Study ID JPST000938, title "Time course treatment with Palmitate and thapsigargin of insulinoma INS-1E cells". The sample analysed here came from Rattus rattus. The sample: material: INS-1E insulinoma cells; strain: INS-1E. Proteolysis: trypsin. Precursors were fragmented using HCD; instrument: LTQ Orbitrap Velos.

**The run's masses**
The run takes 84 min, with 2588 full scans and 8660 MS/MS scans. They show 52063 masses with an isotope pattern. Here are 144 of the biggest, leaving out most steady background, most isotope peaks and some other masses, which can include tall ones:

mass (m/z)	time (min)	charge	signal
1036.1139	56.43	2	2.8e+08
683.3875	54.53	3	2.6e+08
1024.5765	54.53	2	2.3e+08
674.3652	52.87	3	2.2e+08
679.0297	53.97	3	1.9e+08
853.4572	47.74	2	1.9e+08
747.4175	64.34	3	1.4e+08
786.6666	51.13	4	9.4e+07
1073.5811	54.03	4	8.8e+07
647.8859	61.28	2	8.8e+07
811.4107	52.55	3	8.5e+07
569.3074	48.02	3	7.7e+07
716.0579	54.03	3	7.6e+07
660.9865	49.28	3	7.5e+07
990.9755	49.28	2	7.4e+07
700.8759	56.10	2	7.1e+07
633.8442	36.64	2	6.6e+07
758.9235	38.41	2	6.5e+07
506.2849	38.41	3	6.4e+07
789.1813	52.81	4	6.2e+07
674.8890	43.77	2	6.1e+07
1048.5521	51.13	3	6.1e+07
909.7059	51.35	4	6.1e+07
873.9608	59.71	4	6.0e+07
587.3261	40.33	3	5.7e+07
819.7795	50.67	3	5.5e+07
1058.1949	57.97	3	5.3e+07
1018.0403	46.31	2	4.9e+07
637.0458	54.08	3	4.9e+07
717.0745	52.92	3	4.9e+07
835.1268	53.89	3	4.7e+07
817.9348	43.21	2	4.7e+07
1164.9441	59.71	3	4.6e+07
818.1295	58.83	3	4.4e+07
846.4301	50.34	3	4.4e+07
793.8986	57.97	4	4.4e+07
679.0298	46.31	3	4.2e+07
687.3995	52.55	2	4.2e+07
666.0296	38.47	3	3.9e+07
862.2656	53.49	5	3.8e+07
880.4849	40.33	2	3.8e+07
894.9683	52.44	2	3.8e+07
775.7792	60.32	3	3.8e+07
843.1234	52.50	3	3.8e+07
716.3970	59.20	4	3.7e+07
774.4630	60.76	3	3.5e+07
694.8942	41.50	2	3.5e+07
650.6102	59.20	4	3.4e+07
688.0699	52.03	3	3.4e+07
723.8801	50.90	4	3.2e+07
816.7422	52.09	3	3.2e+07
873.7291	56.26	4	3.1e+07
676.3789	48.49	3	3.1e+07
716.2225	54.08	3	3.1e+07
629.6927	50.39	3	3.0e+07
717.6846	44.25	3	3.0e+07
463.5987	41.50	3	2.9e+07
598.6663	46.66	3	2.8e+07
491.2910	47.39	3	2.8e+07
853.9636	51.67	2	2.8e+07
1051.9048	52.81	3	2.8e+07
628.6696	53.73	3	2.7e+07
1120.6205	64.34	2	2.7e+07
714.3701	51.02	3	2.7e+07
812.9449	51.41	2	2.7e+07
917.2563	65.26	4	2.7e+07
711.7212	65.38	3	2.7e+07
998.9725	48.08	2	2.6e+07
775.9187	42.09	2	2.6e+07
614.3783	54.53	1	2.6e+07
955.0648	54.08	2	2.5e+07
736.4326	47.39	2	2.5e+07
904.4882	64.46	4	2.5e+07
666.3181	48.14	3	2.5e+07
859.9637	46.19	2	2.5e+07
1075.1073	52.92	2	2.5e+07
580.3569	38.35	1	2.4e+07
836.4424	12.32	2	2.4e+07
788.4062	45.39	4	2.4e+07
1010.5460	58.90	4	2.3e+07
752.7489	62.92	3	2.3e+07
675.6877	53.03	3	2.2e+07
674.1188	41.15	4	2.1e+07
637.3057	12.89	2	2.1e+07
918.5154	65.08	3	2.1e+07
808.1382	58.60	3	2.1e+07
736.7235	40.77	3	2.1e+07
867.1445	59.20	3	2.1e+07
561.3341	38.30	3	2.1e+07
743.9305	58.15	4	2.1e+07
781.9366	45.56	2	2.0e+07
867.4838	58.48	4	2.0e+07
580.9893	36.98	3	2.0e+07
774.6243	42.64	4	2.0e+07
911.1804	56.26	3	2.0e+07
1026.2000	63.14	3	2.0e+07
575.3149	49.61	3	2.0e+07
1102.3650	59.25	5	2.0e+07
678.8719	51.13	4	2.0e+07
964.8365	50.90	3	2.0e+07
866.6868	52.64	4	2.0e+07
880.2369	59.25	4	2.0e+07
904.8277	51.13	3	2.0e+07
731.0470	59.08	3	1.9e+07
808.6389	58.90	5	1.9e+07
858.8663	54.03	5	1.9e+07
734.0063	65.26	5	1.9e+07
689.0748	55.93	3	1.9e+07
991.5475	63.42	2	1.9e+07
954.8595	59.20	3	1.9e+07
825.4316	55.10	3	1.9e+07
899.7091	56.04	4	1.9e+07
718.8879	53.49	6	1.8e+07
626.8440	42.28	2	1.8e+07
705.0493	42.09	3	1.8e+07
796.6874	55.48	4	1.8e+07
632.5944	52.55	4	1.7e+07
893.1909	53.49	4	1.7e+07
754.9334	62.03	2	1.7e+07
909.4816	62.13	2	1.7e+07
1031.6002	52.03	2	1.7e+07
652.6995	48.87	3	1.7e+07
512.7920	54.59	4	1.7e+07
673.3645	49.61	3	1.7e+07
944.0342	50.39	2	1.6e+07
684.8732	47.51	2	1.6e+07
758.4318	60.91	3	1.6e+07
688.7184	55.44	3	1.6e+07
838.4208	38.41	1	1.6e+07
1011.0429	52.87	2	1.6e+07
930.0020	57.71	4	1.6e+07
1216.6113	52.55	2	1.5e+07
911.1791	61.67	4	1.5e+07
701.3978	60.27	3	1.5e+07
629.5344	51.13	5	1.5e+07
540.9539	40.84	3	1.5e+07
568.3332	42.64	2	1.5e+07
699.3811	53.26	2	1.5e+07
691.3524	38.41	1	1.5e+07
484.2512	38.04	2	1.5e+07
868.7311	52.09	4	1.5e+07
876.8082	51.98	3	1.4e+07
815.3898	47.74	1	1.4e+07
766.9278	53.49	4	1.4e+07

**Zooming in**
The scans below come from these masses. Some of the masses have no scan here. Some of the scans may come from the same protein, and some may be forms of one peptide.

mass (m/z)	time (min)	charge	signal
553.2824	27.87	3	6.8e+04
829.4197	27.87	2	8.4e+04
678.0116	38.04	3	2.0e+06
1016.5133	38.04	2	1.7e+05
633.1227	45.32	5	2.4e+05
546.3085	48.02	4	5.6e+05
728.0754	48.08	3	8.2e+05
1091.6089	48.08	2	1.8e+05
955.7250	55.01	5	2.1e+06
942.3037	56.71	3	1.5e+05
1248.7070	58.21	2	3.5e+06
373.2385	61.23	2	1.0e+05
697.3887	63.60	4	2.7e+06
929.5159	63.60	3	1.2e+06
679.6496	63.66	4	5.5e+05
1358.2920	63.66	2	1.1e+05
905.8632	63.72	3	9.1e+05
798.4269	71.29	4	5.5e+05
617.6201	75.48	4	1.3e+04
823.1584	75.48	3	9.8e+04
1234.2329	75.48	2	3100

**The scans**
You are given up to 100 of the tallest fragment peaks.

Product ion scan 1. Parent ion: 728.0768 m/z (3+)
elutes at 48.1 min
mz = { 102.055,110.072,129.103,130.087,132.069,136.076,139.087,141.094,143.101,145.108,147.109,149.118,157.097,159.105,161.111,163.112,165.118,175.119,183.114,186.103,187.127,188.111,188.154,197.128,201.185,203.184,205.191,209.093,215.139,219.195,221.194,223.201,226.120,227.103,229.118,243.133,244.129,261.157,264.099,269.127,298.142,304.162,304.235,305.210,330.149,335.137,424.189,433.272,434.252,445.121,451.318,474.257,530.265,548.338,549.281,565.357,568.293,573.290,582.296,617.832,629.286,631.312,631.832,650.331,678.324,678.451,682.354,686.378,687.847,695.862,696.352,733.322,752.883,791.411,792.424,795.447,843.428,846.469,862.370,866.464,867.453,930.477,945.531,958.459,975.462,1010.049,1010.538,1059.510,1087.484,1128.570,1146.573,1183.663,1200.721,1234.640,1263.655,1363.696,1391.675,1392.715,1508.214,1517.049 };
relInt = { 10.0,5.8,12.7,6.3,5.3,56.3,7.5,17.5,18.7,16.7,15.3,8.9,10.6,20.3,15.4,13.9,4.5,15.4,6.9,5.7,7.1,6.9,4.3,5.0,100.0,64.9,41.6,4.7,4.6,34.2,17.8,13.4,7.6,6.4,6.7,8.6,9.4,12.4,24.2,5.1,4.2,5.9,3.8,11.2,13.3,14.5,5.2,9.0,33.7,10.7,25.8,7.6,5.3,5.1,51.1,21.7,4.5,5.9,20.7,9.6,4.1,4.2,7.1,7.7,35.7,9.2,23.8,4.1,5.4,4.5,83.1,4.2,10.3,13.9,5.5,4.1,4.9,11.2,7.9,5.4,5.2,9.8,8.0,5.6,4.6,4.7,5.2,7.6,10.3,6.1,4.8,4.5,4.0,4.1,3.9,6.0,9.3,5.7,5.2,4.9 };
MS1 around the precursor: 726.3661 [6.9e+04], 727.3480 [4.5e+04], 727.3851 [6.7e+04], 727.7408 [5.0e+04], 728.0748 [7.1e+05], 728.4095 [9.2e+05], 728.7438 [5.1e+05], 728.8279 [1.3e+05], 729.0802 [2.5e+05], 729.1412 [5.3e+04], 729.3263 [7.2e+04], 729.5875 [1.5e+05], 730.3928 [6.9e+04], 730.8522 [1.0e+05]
Annotated peaks: 102.055 imm. E, 305.210 tag ion, 434.252 b1, 451.318 y1, 474.257 b5 2+, 530.265 b6-NH3 2+, 548.338 y2-NH3, 549.281 b2, 565.357 y2, 573.290 b7-H2O 2+, 582.296 b7 2+, 631.832 b8 2+, 650.331 a3, 678.324 b3, 678.451 y3, 687.847 b9-NH3 2+, 696.352 b9 2+, 752.883 b10 2+, 791.411 b4, 792.424 b4 isotope, 866.464 b12 2+, 930.477 b5-NH3, 1059.510 b6-NH3, 1146.573 b7-NH3, 1363.696 a9, 1391.675 b9
Top candidate: (itraq8)-EDEIRESVEIINK(itraq8)
P(correct): 0.99
Competing matches: n/a
Protein: Ornithine aminotransferase, mitochondrial (Oat, P04182, Rattus norvegicus)

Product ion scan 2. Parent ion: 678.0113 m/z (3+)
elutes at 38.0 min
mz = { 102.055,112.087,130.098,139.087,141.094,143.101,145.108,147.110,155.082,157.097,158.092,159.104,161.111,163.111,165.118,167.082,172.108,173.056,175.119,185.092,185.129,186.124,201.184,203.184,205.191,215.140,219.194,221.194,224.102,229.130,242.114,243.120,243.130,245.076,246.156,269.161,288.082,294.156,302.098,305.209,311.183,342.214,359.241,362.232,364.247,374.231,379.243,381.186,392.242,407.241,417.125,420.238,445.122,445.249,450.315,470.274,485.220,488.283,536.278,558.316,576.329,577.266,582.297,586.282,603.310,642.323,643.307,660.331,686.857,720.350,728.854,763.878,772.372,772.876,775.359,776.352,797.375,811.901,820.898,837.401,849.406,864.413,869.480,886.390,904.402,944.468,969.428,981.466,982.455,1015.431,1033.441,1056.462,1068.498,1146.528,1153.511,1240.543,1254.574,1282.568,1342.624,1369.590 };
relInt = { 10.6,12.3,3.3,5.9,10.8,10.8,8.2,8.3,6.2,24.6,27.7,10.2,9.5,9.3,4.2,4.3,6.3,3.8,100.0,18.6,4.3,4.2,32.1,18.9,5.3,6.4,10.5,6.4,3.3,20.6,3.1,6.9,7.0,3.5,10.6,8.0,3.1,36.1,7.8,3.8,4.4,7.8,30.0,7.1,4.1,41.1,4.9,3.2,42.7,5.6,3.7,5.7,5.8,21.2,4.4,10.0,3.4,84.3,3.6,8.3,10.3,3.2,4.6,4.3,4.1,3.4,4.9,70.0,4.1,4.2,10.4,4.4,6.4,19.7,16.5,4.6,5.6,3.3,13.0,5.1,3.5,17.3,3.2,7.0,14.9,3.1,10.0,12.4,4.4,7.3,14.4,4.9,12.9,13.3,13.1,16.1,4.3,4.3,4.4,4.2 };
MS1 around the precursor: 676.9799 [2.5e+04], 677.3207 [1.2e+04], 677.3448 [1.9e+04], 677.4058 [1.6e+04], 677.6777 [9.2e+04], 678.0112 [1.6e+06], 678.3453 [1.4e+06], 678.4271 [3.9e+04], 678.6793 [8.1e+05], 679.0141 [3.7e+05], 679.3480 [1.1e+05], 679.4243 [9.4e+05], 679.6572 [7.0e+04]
Annotated peaks: 102.055 imm. E, 112.087 imm. R-NH3, 155.082 internal PG, 157.097 internal PS-CO, 158.092 y1-NH3, 167.082 internal PS-H2O, 173.056 internal DG, 175.119 y1, 185.092 internal PS, 185.129 internal LA, 215.140 internal LE-CO, 224.102 internal SPG-H2O, 229.130 y2-NH3, 242.114 internal SPG, 243.130 internal LE, 245.076 internal ED, 246.156 y2, 288.082 internal DGD, 302.098 internal EDG, 305.209 tag ion, 311.183 internal PGR, 342.214 y3-NH3, 359.241 y3, 364.247 a1, 392.242 b1, 417.125 internal EDGD, 470.274 y4-H2O, 488.283 y4, 558.316 b3-H2O, 576.329 b3, 586.282 y5-NH3, 603.310 y5, 642.323 y6-H2O, 643.307 y6-NH3, 660.331 y6, 686.857 b10 2+, 728.854 y13 2+, 763.878 b12-H2O 2+, 772.372 y14 2+, 772.876 b12 2+, 775.359 y7, 776.352 y7 isotope, 820.898 y15 2+, 837.401 b13 2+, 869.480 b6-NH3, 886.390 y8-H2O, 904.402 y8, 1015.431 y9-H2O, 1033.441 y9, 1146.528 y10, 1342.624 y12-NH3
Top candidate: (itraq8)-SPSPGRLEEDGDELAR
P(correct): 0.99
Competing matches: n/a
Protein: Oxygen-dependent coproporphyrinogen-III oxidase, mitochondrial (Cpox, Q3B7D0, Rattus norvegicus)

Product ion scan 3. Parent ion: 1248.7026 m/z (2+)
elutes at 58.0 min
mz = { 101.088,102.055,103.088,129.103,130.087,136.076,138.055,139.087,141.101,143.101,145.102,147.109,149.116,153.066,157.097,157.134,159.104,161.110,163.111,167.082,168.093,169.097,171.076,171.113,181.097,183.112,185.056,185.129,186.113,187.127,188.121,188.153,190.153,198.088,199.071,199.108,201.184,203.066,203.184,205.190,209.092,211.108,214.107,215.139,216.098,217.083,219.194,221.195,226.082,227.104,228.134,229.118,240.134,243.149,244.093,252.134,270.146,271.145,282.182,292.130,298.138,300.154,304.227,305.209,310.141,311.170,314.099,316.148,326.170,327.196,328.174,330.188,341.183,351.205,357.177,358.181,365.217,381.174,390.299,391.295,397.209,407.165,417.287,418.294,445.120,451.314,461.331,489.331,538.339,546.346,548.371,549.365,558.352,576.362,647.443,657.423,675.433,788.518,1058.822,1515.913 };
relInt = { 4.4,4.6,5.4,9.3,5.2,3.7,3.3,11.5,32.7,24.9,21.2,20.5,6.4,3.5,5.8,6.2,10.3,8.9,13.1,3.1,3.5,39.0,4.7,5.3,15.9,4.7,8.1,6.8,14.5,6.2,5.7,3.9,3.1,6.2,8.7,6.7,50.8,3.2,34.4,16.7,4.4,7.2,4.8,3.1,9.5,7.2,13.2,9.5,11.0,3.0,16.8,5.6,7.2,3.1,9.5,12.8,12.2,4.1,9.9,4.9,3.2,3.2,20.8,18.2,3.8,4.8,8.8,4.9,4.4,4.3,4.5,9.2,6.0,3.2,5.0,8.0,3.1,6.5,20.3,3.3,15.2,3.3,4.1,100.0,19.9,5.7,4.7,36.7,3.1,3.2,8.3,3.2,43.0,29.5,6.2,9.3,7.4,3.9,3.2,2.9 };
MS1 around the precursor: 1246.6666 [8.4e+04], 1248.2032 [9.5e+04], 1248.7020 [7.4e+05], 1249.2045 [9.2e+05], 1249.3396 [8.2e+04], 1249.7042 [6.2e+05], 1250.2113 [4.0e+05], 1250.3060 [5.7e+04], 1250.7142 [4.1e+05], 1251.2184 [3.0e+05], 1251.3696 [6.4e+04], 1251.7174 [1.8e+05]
Annotated peaks: 102.055 imm. E, 282.182 internal PAL, 298.138 internal EPA, 300.154 internal ALD, 305.209 tag ion, 316.148 internal LDS, 327.196 internal VLN, 390.299 a1, 397.209 internal PALD, 418.294 b1, 451.314 y1, 461.331 a2, 489.331 b2, 548.371 a3, 549.365 a3 isotope, 558.352 b3-H2O, 576.362 b3, 647.443 a4, 657.423 b4-H2O, 675.433 b4, 788.518 b5
Top candidate: (itraq8)-LASVLNTEPALDSELTSK(itraq8)
P(correct): 0.90
Competing matches: n/a
Protein: Dipeptidyl peptidase 3 (Dpp3, O55096, Rattus norvegicus)

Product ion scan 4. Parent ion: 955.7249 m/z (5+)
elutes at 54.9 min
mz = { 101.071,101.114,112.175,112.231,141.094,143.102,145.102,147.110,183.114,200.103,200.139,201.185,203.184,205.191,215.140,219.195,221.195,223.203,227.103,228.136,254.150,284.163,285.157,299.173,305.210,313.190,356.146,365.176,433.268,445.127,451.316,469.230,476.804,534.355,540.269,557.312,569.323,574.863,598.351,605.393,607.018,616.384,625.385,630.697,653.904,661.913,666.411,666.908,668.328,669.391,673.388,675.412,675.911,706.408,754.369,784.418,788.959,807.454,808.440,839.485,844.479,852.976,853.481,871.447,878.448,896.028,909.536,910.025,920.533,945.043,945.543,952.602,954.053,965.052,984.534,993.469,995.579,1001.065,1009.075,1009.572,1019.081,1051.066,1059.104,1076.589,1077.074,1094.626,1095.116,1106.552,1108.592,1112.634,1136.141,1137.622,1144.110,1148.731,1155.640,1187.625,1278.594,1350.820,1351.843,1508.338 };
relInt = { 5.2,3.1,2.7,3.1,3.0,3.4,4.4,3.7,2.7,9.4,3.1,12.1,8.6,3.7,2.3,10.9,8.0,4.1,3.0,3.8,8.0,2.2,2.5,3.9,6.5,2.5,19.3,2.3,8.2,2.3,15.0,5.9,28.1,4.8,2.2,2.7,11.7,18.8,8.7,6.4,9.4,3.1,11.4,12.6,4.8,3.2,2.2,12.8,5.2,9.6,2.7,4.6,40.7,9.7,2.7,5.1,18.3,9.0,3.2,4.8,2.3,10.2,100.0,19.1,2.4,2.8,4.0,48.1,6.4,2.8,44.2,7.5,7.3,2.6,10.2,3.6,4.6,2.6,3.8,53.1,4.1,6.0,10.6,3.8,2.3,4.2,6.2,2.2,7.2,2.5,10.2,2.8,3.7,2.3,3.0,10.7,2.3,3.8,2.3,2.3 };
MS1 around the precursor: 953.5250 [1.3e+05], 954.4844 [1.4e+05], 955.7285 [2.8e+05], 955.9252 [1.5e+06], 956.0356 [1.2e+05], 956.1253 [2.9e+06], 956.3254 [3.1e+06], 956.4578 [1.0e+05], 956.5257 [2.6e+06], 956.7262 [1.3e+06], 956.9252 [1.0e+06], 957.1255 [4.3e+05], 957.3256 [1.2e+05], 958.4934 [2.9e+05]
Annotated peaks: 101.071 imm. Q, 200.103 internal AQ, 200.139 internal QV-CO, 215.140 internal TI, 227.103 internal PE, 228.136 internal QV, 285.157 internal IGN, 299.173 internal AQV, 305.210 tag ion, 313.190 internal IAQ, 356.146 internal PEE, 433.268 b1, 451.316 y1, 469.230 internal PEEI, 476.804 b3 2+, 534.355 y2-CH4SO, 540.269 internal PEEIA, 574.863 b5 2+, 598.351 y2, 605.393 y3-CH4SO, 616.384 b6-H2O 2+, 625.385 b6 2+, 666.908 b7-H2O 2+, 668.328 internal PEEIAQ, 669.391 y3, 675.911 b7 2+, 784.418 y4, 788.959 b9 2+, 807.454 y5-CH4SO, 844.479 b10-H2O 2+, 853.481 b10 2+, 871.447 y5, 910.025 b11 2+, 920.533 y6-CH4SO, 945.543 b12 2+, 952.602 b3, 965.052 y12 2+, 984.534 y6, 1001.065 b13-NH3 2+, 1009.572 b13 2+, 1019.081 y14-CH4SO 2+, 1051.066 y14 2+, 1059.104 b14 2+, 1094.626 b15 2+, 1095.116 b15 2+ isotope, 1136.141 b16-H2O 2+, 1148.731 b5, 1350.820 b7, 1351.843 b7 isotope
Top candidate: (itraq8)-QSK(itraq8)PVTTPEEIAQVATISANGDK(itraq8)DIGNIISDAM(ox)K(itraq8)
P(correct): 0.99
Competing matches: n/a
Protein: 60 kDa heat shock protein, mitochondrial (Hspd1, P63039, Rattus norvegicus)

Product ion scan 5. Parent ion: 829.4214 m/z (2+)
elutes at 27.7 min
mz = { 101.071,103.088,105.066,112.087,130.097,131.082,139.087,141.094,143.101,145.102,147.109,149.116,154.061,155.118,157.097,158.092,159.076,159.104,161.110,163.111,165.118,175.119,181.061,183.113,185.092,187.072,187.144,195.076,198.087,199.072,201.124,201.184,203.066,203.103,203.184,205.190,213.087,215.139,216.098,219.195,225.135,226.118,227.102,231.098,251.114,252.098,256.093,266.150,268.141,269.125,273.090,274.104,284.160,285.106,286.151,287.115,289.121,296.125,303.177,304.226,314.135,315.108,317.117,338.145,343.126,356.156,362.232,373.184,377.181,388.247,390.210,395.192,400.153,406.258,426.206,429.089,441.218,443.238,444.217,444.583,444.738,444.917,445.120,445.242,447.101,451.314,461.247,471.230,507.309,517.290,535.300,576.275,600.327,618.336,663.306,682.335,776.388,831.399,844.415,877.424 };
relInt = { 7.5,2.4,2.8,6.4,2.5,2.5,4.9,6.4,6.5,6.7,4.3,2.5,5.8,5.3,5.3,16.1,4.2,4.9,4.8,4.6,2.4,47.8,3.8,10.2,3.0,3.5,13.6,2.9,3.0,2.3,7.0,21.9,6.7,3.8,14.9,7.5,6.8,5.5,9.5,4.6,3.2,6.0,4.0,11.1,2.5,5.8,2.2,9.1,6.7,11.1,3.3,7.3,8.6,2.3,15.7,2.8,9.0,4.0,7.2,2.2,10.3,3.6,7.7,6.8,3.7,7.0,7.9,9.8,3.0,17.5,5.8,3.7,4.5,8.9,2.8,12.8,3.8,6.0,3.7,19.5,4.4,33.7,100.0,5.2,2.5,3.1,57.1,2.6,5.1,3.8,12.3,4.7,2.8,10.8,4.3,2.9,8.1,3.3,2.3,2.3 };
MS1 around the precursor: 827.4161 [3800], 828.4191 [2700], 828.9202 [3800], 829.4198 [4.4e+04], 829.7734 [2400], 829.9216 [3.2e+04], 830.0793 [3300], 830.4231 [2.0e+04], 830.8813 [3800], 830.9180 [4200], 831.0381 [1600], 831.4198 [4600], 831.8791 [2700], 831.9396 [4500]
Annotated peaks: 101.071 imm. Q, 112.087 imm. R-NH3, 158.092 y1-NH3, 175.119 y1, 256.093 internal SDA-H2O, 274.104 internal SDA, 286.151 y2-NH3, 303.177 y2, 373.184 y3-NH3, 390.210 y3, 406.258 b1, 443.238 y4-H2O, 444.217 y4-NH3, 461.247 y4, 507.309 a2, 517.290 b2-H2O, 535.300 b2, 576.275 y5, 618.336 b3-CH4SO, 663.306 y6, 682.335 b3, 776.388 y7, 877.424 y8
Top candidate: (itraq8)-TEM(ox)VTISDASQR
P(correct): 0.99
Competing matches: n/a
Protein: Erythrocyte membrane protein band 4.1-like 2 (Epb41l2, A0A0G2K162, Rattus norvegicus)

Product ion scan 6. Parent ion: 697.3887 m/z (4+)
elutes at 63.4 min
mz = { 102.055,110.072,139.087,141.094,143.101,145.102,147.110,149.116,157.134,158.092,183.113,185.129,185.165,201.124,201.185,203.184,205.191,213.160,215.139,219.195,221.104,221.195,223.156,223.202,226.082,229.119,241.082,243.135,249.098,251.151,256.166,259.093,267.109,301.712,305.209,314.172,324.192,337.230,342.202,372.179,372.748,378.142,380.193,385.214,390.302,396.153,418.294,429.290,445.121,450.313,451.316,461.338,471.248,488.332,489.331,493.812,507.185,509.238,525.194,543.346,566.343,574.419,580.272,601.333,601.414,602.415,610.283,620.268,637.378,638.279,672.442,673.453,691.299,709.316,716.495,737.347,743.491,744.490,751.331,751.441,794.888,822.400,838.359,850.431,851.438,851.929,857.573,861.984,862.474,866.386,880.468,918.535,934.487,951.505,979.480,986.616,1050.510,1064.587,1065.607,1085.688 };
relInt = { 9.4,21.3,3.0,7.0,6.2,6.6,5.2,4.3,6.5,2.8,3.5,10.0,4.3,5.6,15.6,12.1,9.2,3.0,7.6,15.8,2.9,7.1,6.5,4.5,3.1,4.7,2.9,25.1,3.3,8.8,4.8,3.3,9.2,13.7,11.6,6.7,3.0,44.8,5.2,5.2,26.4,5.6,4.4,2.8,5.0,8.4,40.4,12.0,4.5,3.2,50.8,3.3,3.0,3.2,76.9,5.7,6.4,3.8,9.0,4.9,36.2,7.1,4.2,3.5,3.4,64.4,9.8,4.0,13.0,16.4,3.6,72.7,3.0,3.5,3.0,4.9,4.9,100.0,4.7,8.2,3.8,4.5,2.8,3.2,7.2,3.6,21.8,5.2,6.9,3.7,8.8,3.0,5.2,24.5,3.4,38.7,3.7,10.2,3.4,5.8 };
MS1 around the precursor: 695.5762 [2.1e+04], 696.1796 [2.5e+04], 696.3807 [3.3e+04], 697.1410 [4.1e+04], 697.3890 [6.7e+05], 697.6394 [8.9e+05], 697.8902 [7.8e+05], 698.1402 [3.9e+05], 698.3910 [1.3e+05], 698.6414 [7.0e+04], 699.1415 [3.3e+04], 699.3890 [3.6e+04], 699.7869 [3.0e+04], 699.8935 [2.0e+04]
Annotated peaks: 102.055 imm. E, 110.072 imm. H, 157.134 internal AI-CO, 185.129 internal AI, 185.165 internal VL-CO, 201.124 internal EV-CO, 213.160 internal VL, 215.139 internal LE-CO, 223.156 internal HL-CO, 229.119 internal EV, 241.082 internal EE-H2O, 243.135 internal LE, 249.098 internal EH-H2O, 251.151 internal HL, 256.166 internal AIA, 259.093 internal EE, 267.109 internal EH, 305.209 tag ion, 314.172 internal ALE, 324.192 internal LEV-H2O, 342.202 internal LEV, 372.179 internal LEE, 378.142 internal EEH-H2O, 380.193 internal EHL, 390.302 a1, 396.153 internal EEH, 418.294 b1, 451.316 y1, 461.338 a2, 471.248 internal EVLE, 489.331 b2, 509.238 internal EEHL, 525.194 internal EEEH, 566.343 y2, 574.419 a3, 601.333 y8 2+, 602.415 b3, 637.378 y3, 673.453 b4, 716.495 a5, 744.490 b5, 794.888 y11 2+, 851.438 y12 2+, 851.929 y12 2+ isotope, 857.573 b6, 861.984 b13 2+, 862.474 b13 2+ isotope, 880.468 y5, 918.535 b14 2+, 934.487 y6-NH3, 951.505 y6, 986.616 b7, 1064.587 y7, 1065.607 y7 isotope, 1085.688 b8
Top candidate: (itraq8)-IAIAALEVLEEEHLAENADK(itraq8)
P(correct): 0.99
Competing matches: n/a
Protein: Ornithine aminotransferase, mitochondrial (Oat, P04182, Rattus norvegicus)

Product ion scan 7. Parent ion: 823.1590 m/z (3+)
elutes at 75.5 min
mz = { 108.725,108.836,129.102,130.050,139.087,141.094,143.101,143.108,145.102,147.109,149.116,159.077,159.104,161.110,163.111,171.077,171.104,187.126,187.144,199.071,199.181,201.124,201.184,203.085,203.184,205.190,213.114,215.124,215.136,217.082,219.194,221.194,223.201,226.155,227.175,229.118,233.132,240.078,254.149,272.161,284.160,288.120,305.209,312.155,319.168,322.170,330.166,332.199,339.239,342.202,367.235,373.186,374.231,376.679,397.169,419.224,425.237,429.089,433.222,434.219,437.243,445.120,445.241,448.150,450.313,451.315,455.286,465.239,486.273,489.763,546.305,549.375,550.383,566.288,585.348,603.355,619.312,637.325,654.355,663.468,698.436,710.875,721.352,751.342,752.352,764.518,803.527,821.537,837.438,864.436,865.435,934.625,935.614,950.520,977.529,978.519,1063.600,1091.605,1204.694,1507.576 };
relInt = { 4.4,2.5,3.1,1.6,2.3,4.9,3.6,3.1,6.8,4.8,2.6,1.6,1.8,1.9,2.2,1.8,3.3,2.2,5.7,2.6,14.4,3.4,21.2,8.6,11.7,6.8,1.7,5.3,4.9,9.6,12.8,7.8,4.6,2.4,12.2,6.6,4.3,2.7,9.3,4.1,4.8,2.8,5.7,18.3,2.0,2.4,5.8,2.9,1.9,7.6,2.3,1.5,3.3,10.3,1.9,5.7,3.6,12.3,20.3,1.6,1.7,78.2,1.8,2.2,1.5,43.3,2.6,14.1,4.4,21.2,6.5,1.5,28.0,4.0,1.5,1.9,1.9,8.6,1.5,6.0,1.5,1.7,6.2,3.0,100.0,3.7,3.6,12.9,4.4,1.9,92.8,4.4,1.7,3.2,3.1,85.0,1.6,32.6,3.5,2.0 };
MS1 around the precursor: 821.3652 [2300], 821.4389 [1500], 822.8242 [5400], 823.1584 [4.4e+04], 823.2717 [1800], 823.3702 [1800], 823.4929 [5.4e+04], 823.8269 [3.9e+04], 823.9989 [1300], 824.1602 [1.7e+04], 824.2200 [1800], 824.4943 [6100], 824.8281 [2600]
Annotated peaks: 159.077 internal GT, 187.144 internal TL-CO, 199.071 internal DT-H2O, 199.181 internal IL-CO, 201.124 internal DI-CO, 215.136 internal TL, 217.082 internal DT, 227.175 internal IL, 229.118 internal DI, 254.149 internal LGT-H2O, 272.161 internal LGT, 288.120 internal TAD, 305.209 tag ion, 312.155 internal LDT-H2O, 330.166 internal LDT, 342.202 internal DIL, 437.243 a1, 451.315 y1, 455.286 internal DILL, 465.239 b1, 550.383 y2, 566.288 b2, 619.312 b3-H2O, 637.325 b3, 663.468 y3, 752.352 b4, 764.518 y4, 803.527 y5-H2O, 821.537 y5, 837.438 a5, 865.435 b5, 934.625 y6, 935.614 y6 isotope, 950.520 a6, 978.519 b6, 1063.600 a7, 1091.605 b7, 1204.694 b8
Top candidate: (itraq8)-C(cam)TADILLLDTLLGTLVK(itraq8)
P(correct): 0.99
Competing matches: n/a
Protein: E3 ubiquitin-protein ligase UBR5 (Ubr5, Q62671, Rattus norvegicus)

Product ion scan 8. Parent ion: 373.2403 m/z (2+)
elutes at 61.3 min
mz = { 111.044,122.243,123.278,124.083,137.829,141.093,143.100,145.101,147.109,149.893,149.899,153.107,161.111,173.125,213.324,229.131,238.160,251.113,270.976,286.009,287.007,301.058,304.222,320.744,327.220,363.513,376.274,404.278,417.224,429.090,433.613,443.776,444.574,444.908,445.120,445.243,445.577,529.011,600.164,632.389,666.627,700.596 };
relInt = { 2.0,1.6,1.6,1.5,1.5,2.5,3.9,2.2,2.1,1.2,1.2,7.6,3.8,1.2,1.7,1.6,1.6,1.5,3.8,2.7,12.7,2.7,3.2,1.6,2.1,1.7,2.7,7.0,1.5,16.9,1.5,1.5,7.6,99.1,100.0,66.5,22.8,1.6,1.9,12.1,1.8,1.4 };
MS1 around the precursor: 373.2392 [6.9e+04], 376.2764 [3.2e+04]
Annotated peaks: -
Top candidate: unknown

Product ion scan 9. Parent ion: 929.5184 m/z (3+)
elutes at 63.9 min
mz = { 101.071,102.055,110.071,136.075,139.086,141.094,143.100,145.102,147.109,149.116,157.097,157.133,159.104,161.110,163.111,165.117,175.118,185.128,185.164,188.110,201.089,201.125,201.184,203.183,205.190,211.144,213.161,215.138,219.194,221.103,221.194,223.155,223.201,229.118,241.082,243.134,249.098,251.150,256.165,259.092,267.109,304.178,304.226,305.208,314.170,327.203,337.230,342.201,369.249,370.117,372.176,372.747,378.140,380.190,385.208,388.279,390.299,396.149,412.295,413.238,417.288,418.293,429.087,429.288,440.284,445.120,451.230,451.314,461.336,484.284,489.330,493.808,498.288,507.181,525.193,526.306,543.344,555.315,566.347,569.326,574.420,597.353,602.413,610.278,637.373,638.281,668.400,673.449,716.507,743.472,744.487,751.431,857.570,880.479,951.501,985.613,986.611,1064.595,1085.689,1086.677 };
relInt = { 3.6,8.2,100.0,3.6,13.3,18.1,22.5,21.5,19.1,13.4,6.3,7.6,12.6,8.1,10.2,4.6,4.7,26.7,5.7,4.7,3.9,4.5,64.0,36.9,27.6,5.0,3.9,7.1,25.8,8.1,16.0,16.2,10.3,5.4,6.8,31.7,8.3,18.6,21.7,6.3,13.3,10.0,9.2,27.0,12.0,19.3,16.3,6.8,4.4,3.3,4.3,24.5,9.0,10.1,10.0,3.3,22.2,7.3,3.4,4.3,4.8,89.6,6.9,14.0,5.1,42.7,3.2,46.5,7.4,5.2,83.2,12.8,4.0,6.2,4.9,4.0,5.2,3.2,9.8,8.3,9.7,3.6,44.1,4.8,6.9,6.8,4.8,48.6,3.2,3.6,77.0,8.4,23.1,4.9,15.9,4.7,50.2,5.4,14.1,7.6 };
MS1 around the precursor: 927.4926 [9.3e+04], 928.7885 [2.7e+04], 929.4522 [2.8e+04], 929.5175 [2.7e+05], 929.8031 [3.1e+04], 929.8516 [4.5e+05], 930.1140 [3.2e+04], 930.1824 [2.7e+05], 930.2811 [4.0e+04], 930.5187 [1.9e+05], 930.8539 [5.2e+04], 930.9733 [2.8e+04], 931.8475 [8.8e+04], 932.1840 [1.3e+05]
The same neutral mass as scan 6, at another charge. Shared peaks include that scan's b4, b5, b6, b7, b8, y1, y3 and y6.
Annotated peaks: 102.055 imm. E, 110.071 imm. H, 157.133 internal AI-CO, 185.128 internal AI, 185.164 internal VL-CO, 201.089 internal AE, 201.125 internal EV-CO, 213.161 internal VL, 215.138 internal LE-CO, 223.155 internal HL-CO, 229.118 internal EV, 241.082 internal EE-H2O, 243.134 internal LE, 249.098 internal EH-H2O, 251.150 internal HL, 256.165 internal AIA, 259.092 internal EE, 267.109 internal EH, 305.208 tag ion, 314.170 internal ALE, 327.203 internal AIAA, 342.201 internal LEV, 369.249 internal IAAL, 372.176 internal LEE, 378.140 internal EEH-H2O, 380.190 internal EHL, 385.208 internal AALE, 390.299 a1, 396.149 internal EEH, 413.238 internal ALEV, 418.293 b1, 451.230 internal EHLA, 451.314 y1, 461.336 a2, 489.330 b2, 525.193 internal EEEH, 574.420 a3, 602.413 b3, 637.373 y3, 673.449 b4, 744.487 b5, 857.570 b6, 951.501 y6, 986.611 b7, 1085.689 b8, 1086.677 b8 isotope
Top candidate: (itraq8)-IAIAALEVLEEEHLAENADK(itraq8)
P(correct): 0.99
Competing matches: n/a
Protein: Ornithine aminotransferase, mitochondrial (Oat, P04182, Rattus norvegicus)

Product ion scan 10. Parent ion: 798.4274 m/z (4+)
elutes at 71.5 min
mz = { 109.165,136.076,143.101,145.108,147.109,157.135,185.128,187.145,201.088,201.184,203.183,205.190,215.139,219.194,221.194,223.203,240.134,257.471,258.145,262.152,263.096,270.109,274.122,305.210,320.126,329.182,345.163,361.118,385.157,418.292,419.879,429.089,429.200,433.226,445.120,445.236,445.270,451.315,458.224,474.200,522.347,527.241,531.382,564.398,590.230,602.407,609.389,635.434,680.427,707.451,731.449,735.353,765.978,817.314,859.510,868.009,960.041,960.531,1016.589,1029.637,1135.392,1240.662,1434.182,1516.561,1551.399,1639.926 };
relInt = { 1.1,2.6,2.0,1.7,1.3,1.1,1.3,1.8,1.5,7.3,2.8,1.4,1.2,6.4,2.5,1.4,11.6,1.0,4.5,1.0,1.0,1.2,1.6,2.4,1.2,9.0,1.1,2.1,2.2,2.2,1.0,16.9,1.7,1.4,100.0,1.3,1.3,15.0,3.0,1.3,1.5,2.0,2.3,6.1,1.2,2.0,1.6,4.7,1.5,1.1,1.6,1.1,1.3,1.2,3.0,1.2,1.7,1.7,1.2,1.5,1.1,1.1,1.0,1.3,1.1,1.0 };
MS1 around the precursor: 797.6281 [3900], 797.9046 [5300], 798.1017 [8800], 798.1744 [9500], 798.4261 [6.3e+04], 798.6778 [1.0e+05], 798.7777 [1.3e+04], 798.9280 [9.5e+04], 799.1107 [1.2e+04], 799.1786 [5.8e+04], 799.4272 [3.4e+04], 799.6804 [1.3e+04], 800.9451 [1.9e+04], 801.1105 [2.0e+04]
Annotated peaks: -
Top candidate: unassigned

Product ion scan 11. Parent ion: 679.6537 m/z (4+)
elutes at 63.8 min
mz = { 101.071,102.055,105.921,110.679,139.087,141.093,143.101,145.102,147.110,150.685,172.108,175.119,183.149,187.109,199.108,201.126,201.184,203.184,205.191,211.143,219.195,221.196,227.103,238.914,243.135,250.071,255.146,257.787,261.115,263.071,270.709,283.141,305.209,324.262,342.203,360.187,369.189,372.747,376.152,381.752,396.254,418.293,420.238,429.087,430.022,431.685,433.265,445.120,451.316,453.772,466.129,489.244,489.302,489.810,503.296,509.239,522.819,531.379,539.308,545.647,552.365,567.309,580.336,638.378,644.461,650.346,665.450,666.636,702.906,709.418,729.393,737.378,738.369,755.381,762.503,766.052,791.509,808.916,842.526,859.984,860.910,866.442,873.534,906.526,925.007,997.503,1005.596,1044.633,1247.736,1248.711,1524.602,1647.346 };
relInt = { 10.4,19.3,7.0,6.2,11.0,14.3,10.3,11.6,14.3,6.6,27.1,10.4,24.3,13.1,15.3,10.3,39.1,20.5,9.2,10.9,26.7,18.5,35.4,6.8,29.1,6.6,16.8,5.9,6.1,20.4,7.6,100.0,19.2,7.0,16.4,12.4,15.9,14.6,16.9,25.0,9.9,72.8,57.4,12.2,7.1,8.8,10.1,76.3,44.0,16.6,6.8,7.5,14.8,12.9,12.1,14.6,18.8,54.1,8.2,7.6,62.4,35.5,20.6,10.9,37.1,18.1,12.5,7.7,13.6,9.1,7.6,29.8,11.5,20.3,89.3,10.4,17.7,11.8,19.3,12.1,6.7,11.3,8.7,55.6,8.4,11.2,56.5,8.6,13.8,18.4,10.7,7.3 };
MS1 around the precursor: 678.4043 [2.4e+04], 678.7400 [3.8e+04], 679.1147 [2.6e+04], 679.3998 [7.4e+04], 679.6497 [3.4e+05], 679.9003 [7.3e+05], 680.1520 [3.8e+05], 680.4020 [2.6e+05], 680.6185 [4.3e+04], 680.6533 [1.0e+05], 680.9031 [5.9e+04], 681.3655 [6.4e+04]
Annotated peaks: 101.071 imm. Q, 102.055 imm. E, 283.141 internal PGQ, 305.209 tag ion, 342.203 internal VIE, 372.747 y4-H2O 2+, 376.152 internal IM(ox)D, 381.752 y4 2+, 418.293 b1, 451.316 y1, 489.244 internal LIM(ox)D, 509.239 internal PEPGQ, 522.819 y7 2+, 531.379 b2, 552.365 y2, 644.461 b3, 665.450 y3, 762.503 y4, 791.509 b4, 842.526 b5-CH4SO, 873.534 y5-NH3, 906.526 b5, 1005.596 b6, 1044.633 y7, 1247.736 b8
Top candidate: (itraq8)-ILIM(ox)DVIEVVPEPGQPLTK(itraq8)
P(correct): 0.90
Competing matches: n/a
Protein: Cleavage and polyadenylation specific factor 1 (Cpsf1, A0A0G2JYV2, Rattus norvegicus)

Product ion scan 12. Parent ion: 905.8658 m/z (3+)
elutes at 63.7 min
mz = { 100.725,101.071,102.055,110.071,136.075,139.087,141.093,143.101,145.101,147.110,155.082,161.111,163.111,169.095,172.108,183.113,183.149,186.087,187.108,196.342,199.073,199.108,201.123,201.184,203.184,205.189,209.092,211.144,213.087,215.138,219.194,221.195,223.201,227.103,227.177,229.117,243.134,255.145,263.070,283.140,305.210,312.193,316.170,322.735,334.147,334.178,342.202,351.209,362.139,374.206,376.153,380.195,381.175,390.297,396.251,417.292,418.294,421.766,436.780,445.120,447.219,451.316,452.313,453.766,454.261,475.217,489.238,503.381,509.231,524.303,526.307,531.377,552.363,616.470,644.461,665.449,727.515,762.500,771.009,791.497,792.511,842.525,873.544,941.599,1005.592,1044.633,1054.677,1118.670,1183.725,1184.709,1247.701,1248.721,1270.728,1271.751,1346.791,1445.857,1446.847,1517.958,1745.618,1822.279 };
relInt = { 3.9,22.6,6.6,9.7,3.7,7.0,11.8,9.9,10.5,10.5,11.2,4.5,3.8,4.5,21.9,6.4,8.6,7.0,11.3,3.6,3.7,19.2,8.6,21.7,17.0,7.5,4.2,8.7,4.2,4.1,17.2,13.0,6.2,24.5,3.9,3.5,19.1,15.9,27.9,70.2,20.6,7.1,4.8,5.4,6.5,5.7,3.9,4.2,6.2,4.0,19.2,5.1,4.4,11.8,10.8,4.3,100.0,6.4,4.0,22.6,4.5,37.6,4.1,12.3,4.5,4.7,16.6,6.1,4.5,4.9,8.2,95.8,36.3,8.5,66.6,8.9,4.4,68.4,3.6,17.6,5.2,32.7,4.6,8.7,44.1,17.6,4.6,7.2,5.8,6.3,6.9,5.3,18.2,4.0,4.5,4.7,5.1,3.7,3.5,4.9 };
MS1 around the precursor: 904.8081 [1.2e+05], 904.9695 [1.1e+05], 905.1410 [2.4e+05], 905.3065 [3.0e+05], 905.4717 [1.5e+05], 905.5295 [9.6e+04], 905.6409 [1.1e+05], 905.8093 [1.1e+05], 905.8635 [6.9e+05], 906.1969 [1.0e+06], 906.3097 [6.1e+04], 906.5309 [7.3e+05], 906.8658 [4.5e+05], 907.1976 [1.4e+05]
Same neutral mass as scan 11, in a different charge state and at about the same time. The peaks in common include scan 11's b3, b4, b6, y1, y2, y3, y4 and y7.
Annotated peaks: 101.071 imm. Q, 102.055 imm. E, 155.082 internal PG, 183.149 internal PL-CO, 186.087 internal GQ, 199.108 internal PE-CO, 201.123 internal EV-CO, 209.092 internal PE-H2O, 211.144 internal PL, 215.138 internal LT, 227.103 internal PE, 227.177 internal LI, 229.117 internal EV, 243.134 internal IE, 263.070 internal M(ox)D, 283.140 internal PGQ, 305.210 tag ion, 312.193 internal PLT, 342.202 internal VIE, 362.139 internal M(ox)DV, 374.206 internal LIM(ox), 376.153 internal IM(ox)D, 380.195 internal PGQP, 381.175 internal PEPG, 390.297 a1, 418.294 b1, 436.780 y5-H2O 2+, 451.316 y1, 452.313 y1 isotope, 475.217 internal IM(ox)DV, 489.238 internal LIM(ox)D, 503.381 a2, 509.231 internal PEPGQ, 531.377 b2, 552.363 y2, 616.470 a3, 644.461 b3, 665.449 y3, 762.500 y4, 791.497 b4, 792.511 b4 isotope, 842.525 b5-CH4SO, 873.544 y5-NH3, 941.599 b6-CH4SO, 1005.592 b6, 1044.633 y7, 1054.677 b7-CH4SO, 1118.670 b7, 1183.725 b8-CH4SO, 1184.709 b8-CH4SO isotope, 1247.701 b8, 1248.721 b8 isotope, 1270.728 y9, 1271.751 y9 isotope, 1346.791 b9, 1445.857 b10, 1446.847 b10 isotope
Top candidate: (itraq8)-ILIM(ox)DVIEVVPEPGQPLTK(itraq8)
P(correct): 0.99
Competing matches: n/a
Protein: Cleavage and polyadenylation specific factor 1 (Cpsf1, A0A0G2JYV2, Rattus norvegicus)

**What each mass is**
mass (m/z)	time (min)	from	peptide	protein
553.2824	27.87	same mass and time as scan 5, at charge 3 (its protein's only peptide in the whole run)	(itraq8)-TEM(ox)VTISDASQR	Epb41l2 (rests on one peptide)
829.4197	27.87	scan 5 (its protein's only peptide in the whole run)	(itraq8)-TEM(ox)VTISDASQR	Epb41l2 (rests on one peptide)
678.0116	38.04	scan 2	(itraq8)-SPSPGRLEEDGDELAR	Cpox
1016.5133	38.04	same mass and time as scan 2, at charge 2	(itraq8)-SPSPGRLEEDGDELAR	Cpox
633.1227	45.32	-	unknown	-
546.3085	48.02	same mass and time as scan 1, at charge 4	(itraq8)-EDEIRESVEIINK(itraq8)	Oat
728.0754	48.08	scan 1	(itraq8)-EDEIRESVEIINK(itraq8)	Oat
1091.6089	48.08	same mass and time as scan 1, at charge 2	(itraq8)-EDEIRESVEIINK(itraq8)	Oat
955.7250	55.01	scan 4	(itraq8)-QSK(itraq8)PVTTPEEIAQVATISANGDK(itraq8)DIGNIISDAM(ox)K(itraq8)	Hspd1
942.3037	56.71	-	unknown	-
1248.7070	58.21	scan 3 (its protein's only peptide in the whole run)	(itraq8)-LASVLNTEPALDSELTSK(itraq8)	Dpp3 (rests on one peptide)
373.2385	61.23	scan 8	unknown	-
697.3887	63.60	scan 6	(itraq8)-IAIAALEVLEEEHLAENADK(itraq8)	Oat
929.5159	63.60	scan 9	(itraq8)-IAIAALEVLEEEHLAENADK(itraq8)	Oat
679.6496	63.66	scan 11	(itraq8)-ILIM(ox)DVIEVVPEPGQPLTK(itraq8)	Cpsf1
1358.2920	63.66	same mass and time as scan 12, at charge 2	(itraq8)-ILIM(ox)DVIEVVPEPGQPLTK(itraq8)	Cpsf1
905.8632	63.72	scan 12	(itraq8)-ILIM(ox)DVIEVVPEPGQPLTK(itraq8)	Cpsf1
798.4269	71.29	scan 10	unknown	-
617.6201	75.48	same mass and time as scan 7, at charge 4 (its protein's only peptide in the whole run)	(itraq8)-C(cam)TADILLLDTLLGTLVK(itraq8)	Ubr5 (rests on one peptide)
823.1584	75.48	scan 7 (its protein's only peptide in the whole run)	(itraq8)-C(cam)TADILLLDTLLGTLVK(itraq8)	Ubr5 (rests on one peptide)
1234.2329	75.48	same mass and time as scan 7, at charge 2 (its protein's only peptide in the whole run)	(itraq8)-C(cam)TADILLLDTLLGTLVK(itraq8)	Ubr5 (rests on one peptide)

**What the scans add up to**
- Scans 1, 6 and 9: 2 peptides of Ornithine aminotransferase, mitochondrial (Oat, P04182, Rattus norvegicus). These scans cover residues 332-351 and 422-434 of its 439 residues.